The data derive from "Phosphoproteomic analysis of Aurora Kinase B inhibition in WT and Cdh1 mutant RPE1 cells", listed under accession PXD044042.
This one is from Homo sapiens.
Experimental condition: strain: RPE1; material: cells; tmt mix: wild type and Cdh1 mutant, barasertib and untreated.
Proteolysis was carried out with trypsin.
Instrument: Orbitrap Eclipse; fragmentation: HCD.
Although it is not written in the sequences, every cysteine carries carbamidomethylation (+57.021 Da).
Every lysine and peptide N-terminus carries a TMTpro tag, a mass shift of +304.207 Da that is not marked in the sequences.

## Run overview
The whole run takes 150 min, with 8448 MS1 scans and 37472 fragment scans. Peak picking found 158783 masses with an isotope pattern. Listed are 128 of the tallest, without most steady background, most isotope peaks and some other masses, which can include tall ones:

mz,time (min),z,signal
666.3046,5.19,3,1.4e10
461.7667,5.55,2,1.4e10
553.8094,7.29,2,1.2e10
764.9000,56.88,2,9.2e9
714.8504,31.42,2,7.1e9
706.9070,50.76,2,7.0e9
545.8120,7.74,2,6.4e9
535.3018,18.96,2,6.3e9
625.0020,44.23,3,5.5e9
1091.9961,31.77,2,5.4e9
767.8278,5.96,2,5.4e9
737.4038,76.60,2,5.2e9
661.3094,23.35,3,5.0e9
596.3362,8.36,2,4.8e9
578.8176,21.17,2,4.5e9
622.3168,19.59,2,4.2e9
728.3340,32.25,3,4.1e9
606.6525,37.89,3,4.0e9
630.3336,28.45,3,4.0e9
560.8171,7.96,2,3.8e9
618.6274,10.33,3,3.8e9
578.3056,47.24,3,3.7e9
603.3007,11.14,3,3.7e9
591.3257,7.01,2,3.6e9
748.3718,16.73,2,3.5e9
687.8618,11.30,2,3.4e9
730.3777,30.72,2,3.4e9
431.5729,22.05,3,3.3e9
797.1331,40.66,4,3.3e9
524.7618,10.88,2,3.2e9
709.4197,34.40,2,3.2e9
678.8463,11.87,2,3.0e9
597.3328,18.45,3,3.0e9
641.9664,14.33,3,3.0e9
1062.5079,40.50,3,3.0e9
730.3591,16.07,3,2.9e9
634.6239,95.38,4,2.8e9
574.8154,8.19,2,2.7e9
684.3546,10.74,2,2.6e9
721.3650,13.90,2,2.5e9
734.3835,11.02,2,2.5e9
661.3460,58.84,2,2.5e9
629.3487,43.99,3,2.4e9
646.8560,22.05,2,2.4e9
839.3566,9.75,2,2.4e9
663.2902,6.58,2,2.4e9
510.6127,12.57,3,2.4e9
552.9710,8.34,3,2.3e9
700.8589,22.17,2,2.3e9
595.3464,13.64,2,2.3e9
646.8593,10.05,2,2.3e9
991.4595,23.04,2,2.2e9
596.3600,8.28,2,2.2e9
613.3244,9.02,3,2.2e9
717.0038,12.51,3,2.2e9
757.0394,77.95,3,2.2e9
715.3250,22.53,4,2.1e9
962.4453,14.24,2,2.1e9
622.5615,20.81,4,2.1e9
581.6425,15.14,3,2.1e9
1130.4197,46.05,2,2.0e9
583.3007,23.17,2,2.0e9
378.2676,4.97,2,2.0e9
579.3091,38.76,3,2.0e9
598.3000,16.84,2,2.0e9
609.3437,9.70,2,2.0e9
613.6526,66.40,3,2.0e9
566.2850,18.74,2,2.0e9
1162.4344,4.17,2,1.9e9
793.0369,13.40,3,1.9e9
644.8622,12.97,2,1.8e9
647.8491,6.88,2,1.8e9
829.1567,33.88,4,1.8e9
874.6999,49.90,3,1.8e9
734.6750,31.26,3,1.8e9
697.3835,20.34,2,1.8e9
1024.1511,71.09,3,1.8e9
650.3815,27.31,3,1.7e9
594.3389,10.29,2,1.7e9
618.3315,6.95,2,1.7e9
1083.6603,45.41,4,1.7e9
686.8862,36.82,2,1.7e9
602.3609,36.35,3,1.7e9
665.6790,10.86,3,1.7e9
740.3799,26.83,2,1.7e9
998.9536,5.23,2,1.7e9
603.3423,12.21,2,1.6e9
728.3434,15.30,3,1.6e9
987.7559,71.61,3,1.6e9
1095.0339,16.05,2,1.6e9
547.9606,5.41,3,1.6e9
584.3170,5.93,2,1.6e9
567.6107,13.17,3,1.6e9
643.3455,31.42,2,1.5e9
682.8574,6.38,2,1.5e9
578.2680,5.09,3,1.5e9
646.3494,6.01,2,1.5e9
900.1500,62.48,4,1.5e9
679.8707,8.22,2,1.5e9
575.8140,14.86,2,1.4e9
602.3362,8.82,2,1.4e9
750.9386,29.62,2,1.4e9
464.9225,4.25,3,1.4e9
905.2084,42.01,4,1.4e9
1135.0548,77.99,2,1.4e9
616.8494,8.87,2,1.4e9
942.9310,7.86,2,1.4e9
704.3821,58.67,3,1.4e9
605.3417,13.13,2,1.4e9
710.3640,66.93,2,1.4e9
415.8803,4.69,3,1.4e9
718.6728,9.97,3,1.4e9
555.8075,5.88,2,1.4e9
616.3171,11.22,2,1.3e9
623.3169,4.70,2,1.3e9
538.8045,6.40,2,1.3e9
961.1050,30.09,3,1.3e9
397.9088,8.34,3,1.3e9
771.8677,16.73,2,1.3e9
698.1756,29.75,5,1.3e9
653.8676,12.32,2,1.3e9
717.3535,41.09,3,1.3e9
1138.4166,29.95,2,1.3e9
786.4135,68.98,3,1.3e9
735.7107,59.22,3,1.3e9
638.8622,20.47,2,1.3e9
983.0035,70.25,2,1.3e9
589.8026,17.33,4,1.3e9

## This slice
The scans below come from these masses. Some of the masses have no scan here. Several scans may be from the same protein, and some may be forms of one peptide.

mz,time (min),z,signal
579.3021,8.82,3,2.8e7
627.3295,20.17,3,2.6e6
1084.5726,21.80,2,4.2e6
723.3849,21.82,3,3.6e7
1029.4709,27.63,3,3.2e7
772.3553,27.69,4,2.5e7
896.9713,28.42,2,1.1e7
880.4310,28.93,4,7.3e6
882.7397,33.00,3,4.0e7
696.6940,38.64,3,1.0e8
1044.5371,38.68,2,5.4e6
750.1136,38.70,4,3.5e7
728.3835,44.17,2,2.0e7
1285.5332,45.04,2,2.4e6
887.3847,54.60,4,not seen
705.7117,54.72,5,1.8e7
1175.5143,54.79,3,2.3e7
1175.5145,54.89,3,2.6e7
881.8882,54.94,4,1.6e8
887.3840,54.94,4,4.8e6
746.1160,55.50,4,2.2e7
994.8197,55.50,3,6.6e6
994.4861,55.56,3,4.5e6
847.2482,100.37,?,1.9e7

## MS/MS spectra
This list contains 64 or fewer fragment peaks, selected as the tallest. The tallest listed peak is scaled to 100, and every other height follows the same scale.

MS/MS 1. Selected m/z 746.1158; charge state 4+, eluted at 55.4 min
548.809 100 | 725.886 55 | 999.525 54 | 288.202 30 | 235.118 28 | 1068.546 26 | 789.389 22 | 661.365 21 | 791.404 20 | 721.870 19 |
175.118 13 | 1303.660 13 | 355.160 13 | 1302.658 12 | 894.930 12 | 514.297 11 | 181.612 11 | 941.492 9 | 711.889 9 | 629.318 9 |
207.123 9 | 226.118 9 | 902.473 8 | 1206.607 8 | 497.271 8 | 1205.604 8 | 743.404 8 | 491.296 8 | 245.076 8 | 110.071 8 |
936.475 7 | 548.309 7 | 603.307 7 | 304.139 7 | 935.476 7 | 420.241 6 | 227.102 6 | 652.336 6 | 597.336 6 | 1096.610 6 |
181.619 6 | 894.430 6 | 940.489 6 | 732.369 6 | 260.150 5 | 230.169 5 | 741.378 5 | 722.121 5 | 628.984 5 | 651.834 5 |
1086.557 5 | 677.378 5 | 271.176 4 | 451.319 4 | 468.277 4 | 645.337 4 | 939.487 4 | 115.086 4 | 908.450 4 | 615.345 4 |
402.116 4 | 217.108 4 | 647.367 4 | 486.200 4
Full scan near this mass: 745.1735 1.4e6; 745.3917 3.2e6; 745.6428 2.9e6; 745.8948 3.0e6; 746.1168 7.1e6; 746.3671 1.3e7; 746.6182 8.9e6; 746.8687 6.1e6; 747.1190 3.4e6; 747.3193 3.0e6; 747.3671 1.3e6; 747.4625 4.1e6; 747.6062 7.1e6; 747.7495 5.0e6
First choice: DKEDPQEMPHS[Phospho]PLGSMPEIR (prob. 0.99)
Ion assignments:
* 110.071 = Imm-H
* 175.118 = y1+
* 207.123 = int. PH-CO
* 226.118 = int. PQ
* 227.102 = int. PE
* 235.118 = int. PH
* 245.076 = int. ED
* 271.176 = y2-NH3+
* 288.202 = y2+
* 355.160 = int. PQE
* 402.116 = int. PHS[Phospho]
* 420.241 = b1+
* 486.200 = int. PQEM
* 491.296 = b3++
* 497.271 = y4-NH3+
* 514.297 = y4+
* 548.809 = b4++
* 597.336 = b5++
* 603.307 = y11-H3PO4++
* 645.337 = y5+
* 651.834 = y12-H3PO4++
* 652.336 = y12-H3PO4++ iso1
* 661.365 = b6++
* 677.378 = int. KED
* 725.886 = b7++
* 732.369 = y6+
* 789.389 = y7+
* 791.404 = b8++
* 894.430 = y16-H3PO4++
* 902.473 = y8+
* 999.525 = y9+
* 1068.546 = y10-H3PO4+
* 1096.610 = b4+
* 1205.604 = y11-H3PO4+
* 1206.607 = y11-H3PO4+ iso1
* 1302.658 = y12-H3PO4+
* 1303.660 = y12-H3PO4+ iso1

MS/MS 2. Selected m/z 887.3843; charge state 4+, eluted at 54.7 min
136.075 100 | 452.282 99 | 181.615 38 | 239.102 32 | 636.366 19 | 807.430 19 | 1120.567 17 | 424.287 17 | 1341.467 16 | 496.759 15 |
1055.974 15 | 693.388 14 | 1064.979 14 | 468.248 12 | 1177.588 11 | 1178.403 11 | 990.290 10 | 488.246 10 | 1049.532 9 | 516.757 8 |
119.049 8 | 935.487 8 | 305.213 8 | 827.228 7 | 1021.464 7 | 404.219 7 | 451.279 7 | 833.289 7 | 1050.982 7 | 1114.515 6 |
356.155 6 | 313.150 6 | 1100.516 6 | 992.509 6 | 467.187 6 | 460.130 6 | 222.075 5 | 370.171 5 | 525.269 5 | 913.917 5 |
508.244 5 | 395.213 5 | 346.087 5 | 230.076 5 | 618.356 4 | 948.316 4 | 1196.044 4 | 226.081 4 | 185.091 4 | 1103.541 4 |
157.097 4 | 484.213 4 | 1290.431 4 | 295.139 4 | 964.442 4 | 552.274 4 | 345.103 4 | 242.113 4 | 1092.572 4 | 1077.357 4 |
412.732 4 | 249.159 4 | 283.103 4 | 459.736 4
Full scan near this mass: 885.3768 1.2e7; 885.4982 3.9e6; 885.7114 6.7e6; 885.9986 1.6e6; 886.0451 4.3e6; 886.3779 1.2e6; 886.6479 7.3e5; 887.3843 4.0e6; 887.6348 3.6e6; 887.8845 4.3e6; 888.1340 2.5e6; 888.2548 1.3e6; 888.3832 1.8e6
First choice: FPSGNQGGAGPSQGSGGGTGGSVYTEDNDDDLYG plus a sodium ion in place of a proton (+21.982 Da), site not determined (prob. 0.40) / another sequence or form (prob. 0.60)
Ion assignments:
* 136.075 = Imm-Y
* 157.097 = int. PS-CO
* 185.091 = int. PS
* 230.076 = int. DN
* 239.102 = y2+
* 242.113 = int. PSG
* 295.139 = int. PSQ-H2O
* 305.213 = whole tag
* 313.150 = int. PSQ
* 345.103 = int. DND
* 356.155 = int. PSGN
* 370.171 = int. GPSQ
* 424.287 = a1+
* 452.282 = b1+
* 460.130 = int. DNDD
* 484.213 = int. PSGNQ
* 618.356 = b3-H2O+
* 636.366 = b3+
* 693.388 = b4+
* 807.430 = b5+
* 833.289 = y7+
* 935.487 = b6+
* 948.316 = y8+
* 992.509 = b7+
* 1049.532 = b8+
* 1077.357 = y9+
* 1092.572 = a9+
* 1103.541 = b9-NH3+
* 1120.567 = b9+
* 1177.588 = b10+
* 1178.403 = y10+
* 1341.467 = y11+

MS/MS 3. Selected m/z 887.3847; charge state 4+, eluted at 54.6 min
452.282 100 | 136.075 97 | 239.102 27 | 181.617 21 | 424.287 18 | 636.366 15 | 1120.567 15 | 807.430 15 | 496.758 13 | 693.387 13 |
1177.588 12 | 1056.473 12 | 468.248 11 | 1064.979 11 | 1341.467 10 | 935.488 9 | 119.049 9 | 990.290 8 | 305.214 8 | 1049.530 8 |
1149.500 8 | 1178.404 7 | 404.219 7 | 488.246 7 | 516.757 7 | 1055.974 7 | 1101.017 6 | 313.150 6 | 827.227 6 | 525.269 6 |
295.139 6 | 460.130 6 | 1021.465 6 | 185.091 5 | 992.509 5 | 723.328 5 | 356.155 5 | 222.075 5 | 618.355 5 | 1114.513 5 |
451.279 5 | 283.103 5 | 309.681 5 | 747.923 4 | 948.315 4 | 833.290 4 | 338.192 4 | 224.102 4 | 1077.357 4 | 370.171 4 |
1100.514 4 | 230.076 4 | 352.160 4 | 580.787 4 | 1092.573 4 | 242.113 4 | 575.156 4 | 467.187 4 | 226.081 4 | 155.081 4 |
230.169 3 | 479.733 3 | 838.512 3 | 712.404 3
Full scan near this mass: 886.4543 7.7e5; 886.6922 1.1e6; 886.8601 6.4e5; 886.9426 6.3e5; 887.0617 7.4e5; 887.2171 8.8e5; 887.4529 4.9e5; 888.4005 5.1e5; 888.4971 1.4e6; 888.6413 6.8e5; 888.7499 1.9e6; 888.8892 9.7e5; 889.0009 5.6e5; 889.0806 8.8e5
First choice: FPSGNQGGAGPSQGSGGGTGGSVYTEDNDDDLYG plus a sodium ion in place of a proton (+21.982 Da), site not determined (prob. 0.40) / another sequence or form (prob. 0.60)
Ion assignments:
* 136.075 = Imm-Y
* 155.081 = int. GP
* 185.091 = int. PS
* 224.102 = int. PSG-H2O
* 230.076 = int. DN
* 239.102 = y2+
* 242.113 = int. PSG
* 295.139 = int. PSQ-H2O
* 305.214 = whole tag
* 313.150 = int. PSQ
* 356.155 = int. PSGN
* 370.171 = int. GPSQ
* 424.287 = a1+
* 452.282 = b1+
* 618.355 = b3-H2O+
* 636.366 = b3+
* 693.387 = b4+
* 807.430 = b5+
* 833.290 = y7+
* 935.488 = b6+
* 948.315 = y8+
* 992.509 = b7+
* 1049.530 = b8+
* 1077.357 = y9+
* 1092.573 = a9+
* 1120.567 = b9+
* 1177.588 = b10+
* 1178.404 = y10+
* 1341.467 = y11+

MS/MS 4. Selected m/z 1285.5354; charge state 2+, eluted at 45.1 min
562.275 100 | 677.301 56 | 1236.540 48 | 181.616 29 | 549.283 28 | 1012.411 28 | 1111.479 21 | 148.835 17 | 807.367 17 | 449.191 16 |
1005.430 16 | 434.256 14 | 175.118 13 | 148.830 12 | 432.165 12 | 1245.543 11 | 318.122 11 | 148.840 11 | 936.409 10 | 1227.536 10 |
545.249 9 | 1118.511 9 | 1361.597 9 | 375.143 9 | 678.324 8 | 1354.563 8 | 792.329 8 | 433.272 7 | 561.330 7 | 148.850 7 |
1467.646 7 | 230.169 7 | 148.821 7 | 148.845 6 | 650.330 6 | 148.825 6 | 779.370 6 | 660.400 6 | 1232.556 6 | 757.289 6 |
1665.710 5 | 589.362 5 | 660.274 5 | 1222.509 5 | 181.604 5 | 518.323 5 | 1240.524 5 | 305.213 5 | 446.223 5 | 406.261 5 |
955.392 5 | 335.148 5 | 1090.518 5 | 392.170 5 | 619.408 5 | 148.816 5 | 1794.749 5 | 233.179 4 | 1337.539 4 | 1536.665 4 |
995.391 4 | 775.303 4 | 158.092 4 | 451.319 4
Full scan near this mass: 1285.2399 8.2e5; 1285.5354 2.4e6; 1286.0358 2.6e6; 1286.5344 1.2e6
First choice: EDEEES[Phospho]LNEVGYDDIGGCR (prob. 0.99)
Ion assignments:
* 158.092 = y1-NH3+
* 175.118 = y1+
* 305.213 = whole tag
* 318.122 = y2-NH3+
* 335.148 = y2+
* 375.143 = y3-NH3+
* 392.170 = y3+
* 406.261 = a1+
* 432.165 = y4-NH3+
* 434.256 = b1+
* 449.191 = y4+
* 545.249 = y5-NH3+
* 549.283 = b2+
* 562.275 = y5+
* 650.330 = a3+
* 660.274 = y6-NH3+
* 677.301 = y6+
* 678.324 = b3+
* 775.303 = y7-NH3+
* 779.370 = a4+
* 792.329 = y7+
* 807.367 = b4+
* 936.409 = b5+
* 955.392 = y8+
* 995.391 = y9-NH3+
* 1005.430 = b6-H3PO4+
* 1012.411 = y9+
* 1111.479 = y10+
* 1118.511 = b7-H3PO4+
* 1222.509 = y11-H2O+
* 1232.556 = b8-H3PO4+
* 1236.540 = p-H3PO4++
* 1240.524 = y11+
* 1337.539 = y12-NH3+
* 1354.563 = y12+
* 1361.597 = b9-H3PO4+
* 1467.646 = y13+
* 1536.665 = y14-H3PO4+
* 1665.710 = y15-H3PO4+
* 1794.749 = y16-H3PO4+

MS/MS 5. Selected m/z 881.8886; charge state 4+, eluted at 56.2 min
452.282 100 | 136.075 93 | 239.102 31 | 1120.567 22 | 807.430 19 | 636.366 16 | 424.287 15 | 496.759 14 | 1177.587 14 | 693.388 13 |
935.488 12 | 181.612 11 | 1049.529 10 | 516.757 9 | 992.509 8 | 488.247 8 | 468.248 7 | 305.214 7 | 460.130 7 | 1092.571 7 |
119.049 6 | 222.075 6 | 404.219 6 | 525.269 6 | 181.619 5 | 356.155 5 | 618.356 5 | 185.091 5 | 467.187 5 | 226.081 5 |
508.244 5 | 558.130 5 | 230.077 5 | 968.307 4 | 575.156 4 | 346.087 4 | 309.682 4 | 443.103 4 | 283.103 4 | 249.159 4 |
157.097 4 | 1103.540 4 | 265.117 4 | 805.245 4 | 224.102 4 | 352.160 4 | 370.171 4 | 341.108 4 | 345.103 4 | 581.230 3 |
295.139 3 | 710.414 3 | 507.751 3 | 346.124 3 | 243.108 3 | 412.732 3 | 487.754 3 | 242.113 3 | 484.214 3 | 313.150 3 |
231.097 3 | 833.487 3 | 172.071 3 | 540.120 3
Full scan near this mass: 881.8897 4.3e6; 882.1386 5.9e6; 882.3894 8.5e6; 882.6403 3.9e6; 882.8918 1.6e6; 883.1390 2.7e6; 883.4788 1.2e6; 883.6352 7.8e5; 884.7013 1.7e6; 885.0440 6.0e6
First choice: FPSGNQGGAGPSQGSGGGTGGSVYTEDNDDDLYG (prob. 0.90)
Ion assignments:
* 136.075 = Imm-Y
* 157.097 = int. PS-CO
* 172.071 = int. GN
* 185.091 = int. PS
* 224.102 = int. PSG-H2O
* 230.077 = int. DN
* 231.097 = int. TE
* 239.102 = y2+
* 242.113 = int. PSG
* 243.108 = int. NQ
* 265.117 = int. YT
* 295.139 = int. PSQ-H2O
* 305.214 = whole tag
* 313.150 = int. PSQ
* 345.103 = int. DND
* 346.087 = int. DDD
* 346.124 = int. TED
* 356.155 = int. PSGN
* 370.171 = int. GPSQ
* 424.287 = a1+
* 452.282 = b1+
* 460.130 = int. DNDD
* 484.214 = int. PSGNQ
* 618.356 = b3-H2O+
* 636.366 = b3+
* 693.388 = b4+
* 807.430 = b5+
* 935.488 = b6+
* 992.509 = b7+
* 1049.529 = b8+
* 1092.571 = a9+
* 1103.540 = b9-NH3+
* 1120.567 = b9+
* 1177.587 = b10+

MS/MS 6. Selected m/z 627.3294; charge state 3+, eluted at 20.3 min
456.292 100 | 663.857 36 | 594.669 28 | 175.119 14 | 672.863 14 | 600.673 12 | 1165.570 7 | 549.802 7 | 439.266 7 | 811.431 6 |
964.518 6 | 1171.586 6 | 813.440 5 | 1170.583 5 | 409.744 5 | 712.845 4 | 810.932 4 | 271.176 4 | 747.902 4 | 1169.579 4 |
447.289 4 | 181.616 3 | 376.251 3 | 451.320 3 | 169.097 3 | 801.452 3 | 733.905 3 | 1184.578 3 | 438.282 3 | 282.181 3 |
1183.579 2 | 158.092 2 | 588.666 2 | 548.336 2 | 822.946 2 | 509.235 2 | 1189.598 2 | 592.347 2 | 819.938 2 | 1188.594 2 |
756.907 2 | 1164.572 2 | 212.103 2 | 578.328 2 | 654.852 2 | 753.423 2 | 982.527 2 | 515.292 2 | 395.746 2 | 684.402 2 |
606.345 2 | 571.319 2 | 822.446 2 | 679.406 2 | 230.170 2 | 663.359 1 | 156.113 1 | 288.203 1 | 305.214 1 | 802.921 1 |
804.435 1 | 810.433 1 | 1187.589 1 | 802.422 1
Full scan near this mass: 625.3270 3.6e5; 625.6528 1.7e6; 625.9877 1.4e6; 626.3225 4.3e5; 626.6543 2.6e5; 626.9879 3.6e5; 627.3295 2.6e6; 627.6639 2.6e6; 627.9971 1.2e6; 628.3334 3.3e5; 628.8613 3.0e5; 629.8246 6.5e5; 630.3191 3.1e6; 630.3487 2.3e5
First choice: AATNRPNS[Phospho]IDPALR (prob. 0.99)
Ion assignments:
* 158.092 = y1-NH3+
* 169.097 = int. PA
* 175.119 = y1+
* 212.103 = int. PN
* 271.176 = y2-NH3+
* 282.181 = int. PAL
* 288.203 = y2+
* 305.214 = whole tag
* 376.251 = b1+
* 409.744 = b5++
* 438.282 = y4-H2O+
* 439.266 = y4-NH3+
* 447.289 = b2+
* 456.292 = y4+
* 515.292 = b7++
* 548.336 = b3+
* 549.802 = b8-H3PO4++
* 571.319 = y5+
* 594.669 = p-H3PO4+++
* 606.345 = b9-H3PO4++
* 663.857 = b10-H3PO4++
* 684.402 = y6+
* 712.845 = b10++
* 747.902 = b12-H3PO4++
* 753.423 = y7-H3PO4+
* 801.452 = b5-NH3+
* 964.518 = y9-H3PO4+

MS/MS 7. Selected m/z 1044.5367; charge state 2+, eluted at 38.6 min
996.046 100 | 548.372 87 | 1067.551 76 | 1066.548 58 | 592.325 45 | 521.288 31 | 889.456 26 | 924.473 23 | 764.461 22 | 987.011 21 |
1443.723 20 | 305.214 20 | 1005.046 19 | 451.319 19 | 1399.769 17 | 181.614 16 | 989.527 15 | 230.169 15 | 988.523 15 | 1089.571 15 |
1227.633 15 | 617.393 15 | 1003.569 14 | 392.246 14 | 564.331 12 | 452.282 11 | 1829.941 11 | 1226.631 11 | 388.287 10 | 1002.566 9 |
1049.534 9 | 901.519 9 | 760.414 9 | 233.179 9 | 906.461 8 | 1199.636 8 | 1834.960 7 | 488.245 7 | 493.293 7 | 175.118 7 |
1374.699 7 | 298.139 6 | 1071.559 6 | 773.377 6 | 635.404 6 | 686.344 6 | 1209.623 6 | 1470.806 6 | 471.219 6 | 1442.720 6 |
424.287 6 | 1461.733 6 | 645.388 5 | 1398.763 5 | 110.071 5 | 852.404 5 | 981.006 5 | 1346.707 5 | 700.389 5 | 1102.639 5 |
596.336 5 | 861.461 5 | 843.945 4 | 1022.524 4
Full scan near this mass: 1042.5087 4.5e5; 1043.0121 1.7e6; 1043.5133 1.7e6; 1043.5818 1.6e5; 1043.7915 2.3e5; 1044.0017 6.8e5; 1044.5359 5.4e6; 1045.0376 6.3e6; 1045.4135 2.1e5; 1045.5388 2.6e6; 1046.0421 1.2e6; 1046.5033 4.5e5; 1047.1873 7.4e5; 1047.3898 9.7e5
First choice: SEAPAEVTHFS[Phospho]PK (prob. 0.99)
Ion assignments:
* 110.071 = Imm-H
* 298.139 = int. EAP
* 305.214 = whole tag
* 392.246 = b1+
* 451.319 = y1+
* 493.293 = a2+
* 521.288 = b2+
* 548.372 = y2+
* 564.331 = a3+
* 592.325 = b3+
* 617.393 = y3-H3PO4+
* 760.414 = b5+
* 764.461 = y4-H3PO4+
* 861.461 = a6+
* 889.456 = b6+
* 901.519 = y5-H3PO4+
* 988.523 = b7+
* 989.527 = b7+ iso1
* 1002.566 = y6-H3PO4+
* 1071.559 = b8-H2O+
* 1089.571 = b8+
* 1226.631 = b9+
* 1227.633 = b9+ iso1
* 1398.763 = y10-H3PO4+
* 1442.720 = b11-H3PO4+

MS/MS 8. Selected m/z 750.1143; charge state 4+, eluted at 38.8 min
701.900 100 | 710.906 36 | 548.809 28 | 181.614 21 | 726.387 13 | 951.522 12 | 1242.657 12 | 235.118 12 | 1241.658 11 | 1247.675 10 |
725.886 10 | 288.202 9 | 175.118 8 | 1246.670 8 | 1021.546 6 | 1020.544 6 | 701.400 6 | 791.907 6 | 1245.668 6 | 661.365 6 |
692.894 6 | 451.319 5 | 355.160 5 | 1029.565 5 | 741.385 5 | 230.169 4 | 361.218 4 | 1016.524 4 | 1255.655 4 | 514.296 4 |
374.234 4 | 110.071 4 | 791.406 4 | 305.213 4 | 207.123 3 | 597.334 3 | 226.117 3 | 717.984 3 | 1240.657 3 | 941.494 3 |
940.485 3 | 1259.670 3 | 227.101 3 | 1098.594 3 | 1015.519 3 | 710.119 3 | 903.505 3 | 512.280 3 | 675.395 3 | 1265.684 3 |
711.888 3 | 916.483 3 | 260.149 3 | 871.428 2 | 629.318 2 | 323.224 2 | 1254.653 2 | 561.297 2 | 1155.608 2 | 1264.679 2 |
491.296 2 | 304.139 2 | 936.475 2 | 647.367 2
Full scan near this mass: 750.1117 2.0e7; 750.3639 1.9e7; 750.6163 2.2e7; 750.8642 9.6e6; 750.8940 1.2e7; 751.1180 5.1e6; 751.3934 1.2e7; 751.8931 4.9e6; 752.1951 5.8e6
Relative to scan 1, this peptide measures about 15.99 Da heavier. Recurring here: that scan's b4++, b5++, b6++, b7++, b8++, y1+, y2+ and y4+. Moved by the same mass: scan 1's y9+ to 1015.519.
First choice: DKEDPQEMPHS[Phospho]PLGSM[Oxidation]PEIR (prob. 0.95)
Ion assignments:
* 110.071 = Imm-H
* 175.118 = y1+
* 288.202 = y2+
* 305.213 = whole tag
* 491.296 = b3++
* 514.296 = y4+
* 548.809 = b4++
* 597.334 = b5++
* 661.365 = b6++
* 725.886 = b7++
* 726.387 = b7++ iso1
* 741.385 = y7-CH4SO+
* 791.406 = b8++
* 791.907 = b8++ iso1
* 951.522 = y9-CH4SO+
* 1015.519 = y9+

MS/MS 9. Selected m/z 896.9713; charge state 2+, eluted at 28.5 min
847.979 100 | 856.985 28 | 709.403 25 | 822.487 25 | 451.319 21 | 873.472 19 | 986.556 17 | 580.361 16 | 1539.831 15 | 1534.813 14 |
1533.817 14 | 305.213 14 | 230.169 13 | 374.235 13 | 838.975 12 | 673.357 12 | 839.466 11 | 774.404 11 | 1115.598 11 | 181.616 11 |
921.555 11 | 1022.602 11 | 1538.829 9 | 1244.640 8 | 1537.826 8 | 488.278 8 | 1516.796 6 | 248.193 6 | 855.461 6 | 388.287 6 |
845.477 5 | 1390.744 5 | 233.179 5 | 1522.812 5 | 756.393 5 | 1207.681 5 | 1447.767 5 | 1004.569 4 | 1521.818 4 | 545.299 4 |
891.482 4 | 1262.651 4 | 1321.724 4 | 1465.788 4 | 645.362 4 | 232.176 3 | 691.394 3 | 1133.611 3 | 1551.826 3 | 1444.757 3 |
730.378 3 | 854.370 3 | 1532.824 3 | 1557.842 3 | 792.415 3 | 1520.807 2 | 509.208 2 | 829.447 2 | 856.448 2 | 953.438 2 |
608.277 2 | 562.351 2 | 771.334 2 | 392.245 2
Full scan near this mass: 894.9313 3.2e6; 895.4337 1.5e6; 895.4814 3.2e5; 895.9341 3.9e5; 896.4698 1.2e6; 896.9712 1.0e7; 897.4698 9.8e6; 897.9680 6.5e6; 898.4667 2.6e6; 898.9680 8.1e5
First choice: S[Phospho]NGQTVIEEK (prob. 0.99)
Ion assignments:
* 305.213 = whole tag
* 451.319 = y1+
* 488.278 = b2-H3PO4+
* 545.299 = b3-H3PO4+
* 562.351 = y2-H2O+
* 580.361 = y2+
* 673.357 = b4-H3PO4+
* 691.394 = y3-H2O+
* 709.403 = y3+
* 771.334 = b4+
* 774.404 = b5-H3PO4+
* 822.487 = y4+
* 847.979 = p-H3PO4++
* 854.370 = b5-H2O+
* 873.472 = b6-H3PO4+
* 921.555 = y5+
* 953.438 = b6-H2O+
* 986.556 = b7-H3PO4+
* 1022.602 = y6+
* 1115.598 = b8-H3PO4+
* 1207.681 = y8+
* 1244.640 = b9-H3PO4+
* 1321.724 = y9+

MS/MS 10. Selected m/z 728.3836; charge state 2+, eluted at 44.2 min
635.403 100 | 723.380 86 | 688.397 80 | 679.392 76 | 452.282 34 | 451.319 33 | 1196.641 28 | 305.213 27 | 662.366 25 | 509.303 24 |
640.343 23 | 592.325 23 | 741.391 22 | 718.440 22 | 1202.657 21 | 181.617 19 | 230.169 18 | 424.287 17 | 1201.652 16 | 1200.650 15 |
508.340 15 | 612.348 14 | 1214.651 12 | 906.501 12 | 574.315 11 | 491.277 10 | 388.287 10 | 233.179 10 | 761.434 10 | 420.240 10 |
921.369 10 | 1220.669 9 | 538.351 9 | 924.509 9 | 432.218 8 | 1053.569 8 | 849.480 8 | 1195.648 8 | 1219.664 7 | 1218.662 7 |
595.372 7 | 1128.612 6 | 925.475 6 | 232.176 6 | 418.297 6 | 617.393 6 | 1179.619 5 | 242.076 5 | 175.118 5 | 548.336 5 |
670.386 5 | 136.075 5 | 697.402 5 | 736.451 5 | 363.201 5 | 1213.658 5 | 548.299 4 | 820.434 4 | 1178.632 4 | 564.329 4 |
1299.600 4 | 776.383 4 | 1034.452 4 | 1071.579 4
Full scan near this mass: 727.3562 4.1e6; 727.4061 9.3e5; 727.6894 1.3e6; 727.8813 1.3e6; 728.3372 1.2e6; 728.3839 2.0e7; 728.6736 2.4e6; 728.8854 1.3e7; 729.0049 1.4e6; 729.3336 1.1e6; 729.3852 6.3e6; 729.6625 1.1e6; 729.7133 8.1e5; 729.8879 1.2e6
First choice: FGMT[Phospho]PSK (prob. 0.99)
Ion assignments:
* 305.213 = whole tag
* 424.287 = a1+
* 451.319 = y1+
* 452.282 = b1+
* 509.303 = b2+
* 538.351 = y2+
* 612.348 = a3+
* 617.393 = y3-H2O+
* 635.403 = y3+
* 640.343 = b3+
* 679.392 = p-H3PO4++
* 718.440 = y4-H3PO4+
* 723.380 = b4-H3PO4+
* 820.434 = b5-H3PO4+
* 849.480 = y5-H3PO4+
* 906.501 = y6-H3PO4+

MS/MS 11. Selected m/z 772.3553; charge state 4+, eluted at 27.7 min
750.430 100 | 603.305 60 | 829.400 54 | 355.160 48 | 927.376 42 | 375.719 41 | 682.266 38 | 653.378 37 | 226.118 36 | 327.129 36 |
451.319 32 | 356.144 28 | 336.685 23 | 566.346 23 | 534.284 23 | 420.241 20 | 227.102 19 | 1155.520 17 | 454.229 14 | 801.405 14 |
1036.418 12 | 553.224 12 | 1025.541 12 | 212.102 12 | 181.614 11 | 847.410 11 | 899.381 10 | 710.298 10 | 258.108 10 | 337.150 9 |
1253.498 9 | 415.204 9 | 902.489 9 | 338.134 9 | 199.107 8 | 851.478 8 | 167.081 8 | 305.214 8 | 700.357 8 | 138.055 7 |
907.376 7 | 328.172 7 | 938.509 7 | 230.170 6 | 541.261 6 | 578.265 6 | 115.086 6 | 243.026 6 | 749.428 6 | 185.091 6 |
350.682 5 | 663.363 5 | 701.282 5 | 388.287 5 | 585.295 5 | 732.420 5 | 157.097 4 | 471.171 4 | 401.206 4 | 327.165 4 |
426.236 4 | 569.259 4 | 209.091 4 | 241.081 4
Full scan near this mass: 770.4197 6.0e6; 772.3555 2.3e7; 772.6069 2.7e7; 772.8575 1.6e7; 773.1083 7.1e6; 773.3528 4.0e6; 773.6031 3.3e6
First choice: DNS[Phospho]PEPNDPEEPQEVSSTPSDK (prob. 0.99)
Ion assignments:
* 157.097 = int. PS-CO
* 167.081 = int. PS-H2O
* 185.091 = int. PS
* 199.107 = int. TP
* 209.091 = int. PE-H2O
* 212.102 = int. PN
* 226.118 = int. PQ
* 227.102 = int. PE
* 258.108 = int. QE
* 305.214 = whole tag
* 327.129 = int. PND
* 337.150 = int. EPQ-H2O
* 338.134 = int. PEE-H2O
* 355.160 = int. EPQ
* 356.144 = int. PEE
* 375.719 = y4++
* 420.241 = b1+
* 451.319 = y1+
* 454.229 = int. PQEV
* 471.171 = int. DPEE
* 534.284 = b2+
* 541.261 = int. PQEVS
* 553.224 = int. PEPND
* 566.346 = y2+
* 603.305 = b3-H3PO4+
* 653.378 = y3+
* 682.266 = int. PNDPEE
* 700.357 = b4-H3PO4+
* 701.282 = b3+
* 710.298 = int. PEEPQE
* 732.420 = y4-H2O+
* 750.430 = y4+
* 829.400 = b5-H3PO4+
* 851.478 = y5+
* 899.381 = a5+
* 927.376 = b5+
* 938.509 = y6+
* 1025.541 = y7+
* 1155.520 = b8-H3PO4+
* 1253.498 = b8+

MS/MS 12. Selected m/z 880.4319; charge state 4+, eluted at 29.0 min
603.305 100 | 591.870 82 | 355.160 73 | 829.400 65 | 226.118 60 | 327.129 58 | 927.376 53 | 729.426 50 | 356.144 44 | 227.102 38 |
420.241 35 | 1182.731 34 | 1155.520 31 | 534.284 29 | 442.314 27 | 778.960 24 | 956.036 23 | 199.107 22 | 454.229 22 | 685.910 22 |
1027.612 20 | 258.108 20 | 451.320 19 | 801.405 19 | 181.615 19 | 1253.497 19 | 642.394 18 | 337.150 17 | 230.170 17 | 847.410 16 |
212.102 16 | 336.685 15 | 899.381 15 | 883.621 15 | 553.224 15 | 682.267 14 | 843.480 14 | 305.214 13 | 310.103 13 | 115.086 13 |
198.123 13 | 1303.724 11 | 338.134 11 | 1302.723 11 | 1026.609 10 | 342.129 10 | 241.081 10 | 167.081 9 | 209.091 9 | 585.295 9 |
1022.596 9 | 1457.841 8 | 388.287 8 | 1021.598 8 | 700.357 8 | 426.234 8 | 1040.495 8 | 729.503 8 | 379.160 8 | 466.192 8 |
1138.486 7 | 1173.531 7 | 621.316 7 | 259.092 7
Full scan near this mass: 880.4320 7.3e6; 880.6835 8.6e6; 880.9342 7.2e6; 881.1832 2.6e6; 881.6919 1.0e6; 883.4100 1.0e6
Relative to scan 11, the neutral mass is about 432.31 Da heavier. Recurring here: scan 11's b1+, b2+, b5+, b8+ and y1+. Moved by the same mass, divided by the ion's charge: that scan's y4+ to 1182.731 (y5+ here), y4++ to 591.870 (y5++ here), y7+ to 1457.841 (y8+ here).
First choice: DNS[Phospho]PEPNDPEEPQEVSSTPSDKK (prob. 0.99)
Ion assignments:
* 198.123 = int. PQ-CO
* 199.107 = int. TP
* 209.091 = int. PE-H2O
* 212.102 = int. PN
* 226.118 = int. PQ
* 227.102 = int. PE
* 241.081 = int. EE-H2O
* 258.108 = int. QE
* 259.092 = int. EE
* 305.214 = whole tag
* 327.129 = int. PND
* 337.150 = int. EPQ-H2O
* 338.134 = int. PEE-H2O
* 342.129 = int. DPE
* 355.160 = int. EPQ
* 356.144 = int. PEE
* 420.241 = b1+
* 442.314 = y2++
* 451.320 = y1+
* 454.229 = int. PQEV
* 534.284 = b2+
* 553.224 = int. PEPND
* 591.870 = y5++
* 603.305 = b3-H3PO4+
* 642.394 = y6++
* 682.267 = int. PNDPEE
* 685.910 = y7++
* 700.357 = b4-H3PO4+
* 729.426 = y8++
* 778.960 = y9++
* 829.400 = b5-H3PO4+
* 843.480 = y10++
* 883.621 = y2+
* 899.381 = a5+
* 927.376 = b5+
* 956.036 = y12++
* 1040.495 = b7-H3PO4+
* 1155.520 = b8-H3PO4+
* 1182.731 = y5+
* 1253.497 = b8+
* 1457.841 = y8+

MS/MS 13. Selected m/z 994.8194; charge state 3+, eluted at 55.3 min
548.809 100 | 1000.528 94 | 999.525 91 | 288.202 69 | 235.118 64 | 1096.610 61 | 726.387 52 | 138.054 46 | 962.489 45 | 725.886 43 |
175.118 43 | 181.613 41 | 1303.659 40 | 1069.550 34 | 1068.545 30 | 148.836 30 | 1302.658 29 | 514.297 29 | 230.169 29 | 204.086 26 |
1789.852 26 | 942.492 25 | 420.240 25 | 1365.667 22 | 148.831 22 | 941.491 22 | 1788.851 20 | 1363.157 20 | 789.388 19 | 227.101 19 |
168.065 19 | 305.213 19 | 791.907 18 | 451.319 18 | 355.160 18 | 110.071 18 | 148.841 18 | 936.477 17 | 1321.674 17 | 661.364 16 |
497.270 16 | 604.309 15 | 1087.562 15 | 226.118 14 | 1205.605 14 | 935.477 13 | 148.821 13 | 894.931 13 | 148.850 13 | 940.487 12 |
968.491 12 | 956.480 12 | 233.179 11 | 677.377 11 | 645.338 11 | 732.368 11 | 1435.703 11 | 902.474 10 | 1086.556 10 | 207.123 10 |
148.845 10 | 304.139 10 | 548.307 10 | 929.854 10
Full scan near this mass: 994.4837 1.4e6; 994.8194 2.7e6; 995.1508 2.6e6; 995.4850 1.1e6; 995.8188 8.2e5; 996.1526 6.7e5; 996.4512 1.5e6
First choice: DKEDPQEMPHS[Phospho]PLGSMPEIR via the M+1 peak (prob. 0.99)
Ion assignments:
* 110.071 = Imm-H
* 175.118 = y1+
* 288.202 = y2+
* 305.213 = whole tag
* 355.160 = int. PQE
* 420.240 = b1+
* 497.270 = y4-NH3+
* 514.297 = y4+
* 548.809 = b4++
* 645.338 = y5+
* 661.364 = b6++
* 677.377 = int. KED
* 725.886 = b7++
* 726.387 = b7++ iso1
* 732.368 = y6+
* 789.388 = y7+
* 902.474 = y8+
* 999.525 = y9+
* 1000.528 = y9+ iso1
* 1068.545 = y10-H3PO4+
* 1069.550 = y10-H3PO4+ iso1
* 1096.610 = b4+
* 1205.605 = y11-H3PO4+
* 1302.658 = y12-H3PO4+
* 1303.659 = y12-H3PO4+ iso1

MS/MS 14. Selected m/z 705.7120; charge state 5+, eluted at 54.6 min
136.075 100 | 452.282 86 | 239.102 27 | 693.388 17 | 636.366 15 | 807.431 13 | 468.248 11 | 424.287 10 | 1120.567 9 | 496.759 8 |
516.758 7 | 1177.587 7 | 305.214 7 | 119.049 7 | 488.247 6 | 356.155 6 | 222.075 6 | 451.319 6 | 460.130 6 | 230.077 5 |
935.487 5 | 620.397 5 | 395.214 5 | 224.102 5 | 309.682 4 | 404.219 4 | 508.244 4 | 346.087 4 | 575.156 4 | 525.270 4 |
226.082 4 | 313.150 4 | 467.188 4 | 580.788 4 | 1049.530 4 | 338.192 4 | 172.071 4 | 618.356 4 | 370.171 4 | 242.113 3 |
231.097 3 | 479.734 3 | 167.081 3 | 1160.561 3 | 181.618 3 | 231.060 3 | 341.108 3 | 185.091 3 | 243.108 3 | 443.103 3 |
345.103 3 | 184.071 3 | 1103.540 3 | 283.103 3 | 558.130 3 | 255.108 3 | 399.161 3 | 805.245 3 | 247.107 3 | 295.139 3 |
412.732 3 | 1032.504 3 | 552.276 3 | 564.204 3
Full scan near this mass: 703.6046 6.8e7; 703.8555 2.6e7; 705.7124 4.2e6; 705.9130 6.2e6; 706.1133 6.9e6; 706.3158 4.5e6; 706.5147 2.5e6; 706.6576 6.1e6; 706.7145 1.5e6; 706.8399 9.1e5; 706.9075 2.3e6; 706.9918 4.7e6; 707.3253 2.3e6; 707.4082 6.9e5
Same neutral mass as scan 5, at another charge, but 2 min earlier. The peaks in common include scan 5's b3+, b4+, b5+, b6+, b8+, b9+, b10+ and y2+.
First choice: FPSGNQGGAGPSQGSGGGTGGSVYTEDNDDDLYG (prob. 0.90)
Ion assignments:
* 136.075 = Imm-Y
* 167.081 = int. PS-H2O
* 172.071 = int. GN
* 185.091 = int. PS
* 224.102 = int. PSG-H2O
* 230.077 = int. DN
* 231.060 = int. DD
* 231.097 = int. TE
* 239.102 = y2+
* 242.113 = int. PSG
* 243.108 = int. NQ
* 295.139 = int. PSQ-H2O
* 305.214 = whole tag
* 313.150 = int. PSQ
* 345.103 = int. DND
* 346.087 = int. DDD
* 356.155 = int. PSGN
* 370.171 = int. GPSQ
* 424.287 = a1+
* 452.282 = b1+
* 460.130 = int. DNDD
* 618.356 = b3-H2O+
* 636.366 = b3+
* 693.388 = b4+
* 807.431 = b5+
* 935.487 = b6+
* 1032.504 = b8-NH3+
* 1049.530 = b8+
* 1103.540 = b9-NH3+
* 1120.567 = b9+
* 1160.561 = b10-NH3+
* 1177.587 = b10+

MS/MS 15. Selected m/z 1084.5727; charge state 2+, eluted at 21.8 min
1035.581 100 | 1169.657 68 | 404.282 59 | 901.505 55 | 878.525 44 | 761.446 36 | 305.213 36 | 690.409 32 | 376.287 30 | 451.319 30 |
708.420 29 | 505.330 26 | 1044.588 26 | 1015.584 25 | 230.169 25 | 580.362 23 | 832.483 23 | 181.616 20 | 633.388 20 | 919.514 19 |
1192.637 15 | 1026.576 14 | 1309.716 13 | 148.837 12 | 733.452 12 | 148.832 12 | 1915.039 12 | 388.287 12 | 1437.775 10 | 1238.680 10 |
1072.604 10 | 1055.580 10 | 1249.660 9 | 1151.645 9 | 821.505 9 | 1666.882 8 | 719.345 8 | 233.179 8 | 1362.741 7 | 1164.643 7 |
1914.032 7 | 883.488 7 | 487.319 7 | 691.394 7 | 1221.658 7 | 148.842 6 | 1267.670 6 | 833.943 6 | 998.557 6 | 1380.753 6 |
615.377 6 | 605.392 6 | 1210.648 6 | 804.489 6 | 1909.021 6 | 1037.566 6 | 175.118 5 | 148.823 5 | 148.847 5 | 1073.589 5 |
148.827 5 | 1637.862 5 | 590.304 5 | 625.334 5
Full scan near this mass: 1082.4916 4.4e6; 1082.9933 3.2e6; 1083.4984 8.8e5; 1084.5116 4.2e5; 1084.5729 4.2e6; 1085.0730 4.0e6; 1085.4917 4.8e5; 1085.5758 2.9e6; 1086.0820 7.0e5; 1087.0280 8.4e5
First choice: VTQGAAS[Phospho]PGHGIQEK (prob. 0.99)
Ion assignments:
* 305.213 = whole tag
* 376.287 = a1+
* 404.282 = b1+
* 451.319 = y1+
* 487.319 = b2-H2O+
* 505.330 = b2+
* 580.362 = y2+
* 590.304 = int. PGHGIQ
* 605.392 = a3+
* 615.377 = b3-H2O+
* 625.334 = b11-H3PO4++
* 633.388 = b3+
* 690.409 = b4+
* 691.394 = y3-NH3+
* 708.420 = y3+
* 733.452 = a5+
* 761.446 = b5+
* 804.489 = a6+
* 821.505 = y4+
* 832.483 = b6+
* 833.943 = y14-H3PO4++
* 878.525 = y5+
* 901.505 = b7-H3PO4+
* 998.557 = b8-H3PO4+
* 1015.584 = y6+
* 1035.581 = p-H3PO4++
* 1055.580 = b9-H3PO4+
* 1072.604 = y7+
* 1151.645 = y8-H2O+
* 1169.657 = y8+
* 1192.637 = b10-H3PO4+
* 1238.680 = y9-H3PO4+
* 1249.660 = b11-H3PO4+
* 1309.716 = y10-H3PO4+
* 1362.741 = b12-H3PO4+
* 1380.753 = y11-H3PO4+
* 1437.775 = y12-H3PO4+
* 1666.882 = y14-H3PO4+

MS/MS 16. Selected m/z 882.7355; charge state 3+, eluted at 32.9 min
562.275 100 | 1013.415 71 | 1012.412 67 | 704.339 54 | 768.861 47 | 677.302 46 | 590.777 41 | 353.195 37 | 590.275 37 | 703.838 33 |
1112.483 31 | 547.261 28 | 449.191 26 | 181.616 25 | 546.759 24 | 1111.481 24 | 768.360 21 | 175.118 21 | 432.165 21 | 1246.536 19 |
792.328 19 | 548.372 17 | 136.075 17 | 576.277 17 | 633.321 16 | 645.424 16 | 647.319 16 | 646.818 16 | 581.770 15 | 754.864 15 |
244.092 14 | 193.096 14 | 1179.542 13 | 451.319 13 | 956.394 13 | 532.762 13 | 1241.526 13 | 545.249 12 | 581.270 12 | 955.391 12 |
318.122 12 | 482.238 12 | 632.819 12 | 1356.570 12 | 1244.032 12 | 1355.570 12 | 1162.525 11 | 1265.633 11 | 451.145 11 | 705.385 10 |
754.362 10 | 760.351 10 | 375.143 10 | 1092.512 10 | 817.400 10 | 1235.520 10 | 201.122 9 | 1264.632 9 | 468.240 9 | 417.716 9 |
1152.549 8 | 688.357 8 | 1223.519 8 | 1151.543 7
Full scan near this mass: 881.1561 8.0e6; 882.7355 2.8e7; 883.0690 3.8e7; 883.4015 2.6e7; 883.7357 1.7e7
Relative to scan 4, this peptide measures about 76.13 Da heavier. The peaks in common include scan 4's y1+, y4+, y5+, y6+, y7+, y8+, y9+ and y10+.
First choice: REDEEESLNEVGYDDIGGCR (prob. 0.99)
Ion assignments:
* 136.075 = Imm-Y
* 175.118 = y1+
* 201.122 = int. SL
* 244.092 = int. NE
* 318.122 = y2-NH3+
* 353.195 = b3++
* 375.143 = y3-NH3+
* 417.716 = b4++
* 432.165 = y4-NH3+
* 449.191 = y4+
* 451.145 = int. GYDD
* 482.238 = b5++
* 545.249 = y5-NH3+
* 546.759 = b6++
* 547.261 = b6++ iso1
* 562.275 = y5+
* 581.270 = b7-H2O++
* 581.770 = b7-H2O++ iso1
* 590.275 = b7++
* 590.777 = b7++ iso1
* 646.818 = b8++
* 647.319 = b8++ iso1
* 677.302 = y6+
* 688.357 = b3-NH3+
* 703.838 = b9++
* 704.339 = b9++ iso1
* 705.385 = b3+
* 768.360 = b10++
* 792.328 = y7+
* 817.400 = b4-NH3+
* 955.391 = y8+
* 956.394 = y8+ iso1
* 1012.412 = y9+
* 1013.415 = y9+ iso1
* 1092.512 = b6+
* 1111.481 = y10+
* 1112.483 = y10+ iso1
* 1151.543 = a7+
* 1152.549 = a7+ iso1
* 1162.525 = b7-NH3+
* 1179.542 = b7+

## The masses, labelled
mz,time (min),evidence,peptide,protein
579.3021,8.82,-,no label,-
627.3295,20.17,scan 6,AATNRPNS[Phospho]IDPALR,VCP
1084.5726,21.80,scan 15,VTQGAAS[Phospho]PGHGIQEK,SP110
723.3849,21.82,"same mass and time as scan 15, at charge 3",VTQGAAS[Phospho]PGHGIQEK,SP110
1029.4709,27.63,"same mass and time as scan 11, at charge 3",DNS[Phospho]PEPNDPEEPQEVSSTPSDK,SP110
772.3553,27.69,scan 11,DNS[Phospho]PEPNDPEEPQEVSSTPSDK,SP110
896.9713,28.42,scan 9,S[Phospho]NGQTVIEEK,ARHGEF7 (or a close relative)
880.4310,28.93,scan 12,DNS[Phospho]PEPNDPEEPQEVSSTPSDKK,SP110
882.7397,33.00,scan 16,REDEEESLNEVGYDDIGGCR,VCP
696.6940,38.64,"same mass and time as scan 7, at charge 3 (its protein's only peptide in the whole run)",SEAPAEVTHFS[Phospho]PK,TTC33 (rests on one peptide)
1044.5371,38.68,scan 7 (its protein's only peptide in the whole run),SEAPAEVTHFS[Phospho]PK,TTC33 (rests on one peptide)
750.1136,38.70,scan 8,DKEDPQEMPHS[Phospho]PLGSM[Oxidation]PEIR,SP110
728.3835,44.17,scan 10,FGMT[Phospho]PSK,VCP
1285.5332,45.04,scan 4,EDEEES[Phospho]LNEVGYDDIGGCR,VCP
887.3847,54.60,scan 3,"FPSGNQGGAGPSQGSGGGTGGSVYTEDNDDDLYG plus a sodium ion in place of a proton (+21.982 Da), site not determined (only a guess)","VCP, if the peptide is right"
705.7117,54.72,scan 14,FPSGNQGGAGPSQGSGGGTGGSVYTEDNDDDLYG,VCP
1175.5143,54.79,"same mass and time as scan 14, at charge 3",FPSGNQGGAGPSQGSGGGTGGSVYTEDNDDDLYG,VCP
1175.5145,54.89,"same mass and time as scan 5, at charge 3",FPSGNQGGAGPSQGSGGGTGGSVYTEDNDDDLYG,VCP
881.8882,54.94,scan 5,FPSGNQGGAGPSQGSGGGTGGSVYTEDNDDDLYG,VCP
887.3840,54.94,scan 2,FPSGNQGGAGPSQGSGGGTGGSVYTEDNDDDLYG + a sodium ion in place of a proton (+21.982 Da) (site open) (only a guess),"VCP, if the peptide is right"
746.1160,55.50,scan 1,DKEDPQEMPHS[Phospho]PLGSMPEIR,SP110
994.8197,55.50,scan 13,DKEDPQEMPHS[Phospho]PLGSMPEIR via the M+1 peak,SP110
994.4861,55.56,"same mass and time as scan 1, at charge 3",DKEDPQEMPHS[Phospho]PLGSMPEIR,SP110
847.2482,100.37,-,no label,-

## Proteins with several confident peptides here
- Scans 1, 8, 11, 12, 13 and 15: 4 peptides of Sp110 nuclear body protein (SP110, Q9HB58). These scans cover residues 234-276 and 374-388 of its 689 residues.
- Scans 4, 5, 6, 10, 14 and 16: 5 peptides of Transitional endoplasmic reticulum ATPase (VCP, P55072). These scans cover residues 191-210, 345-358, 506-512 and 773-806 of its 806 residues. Scans 2 and 3 may belong here too.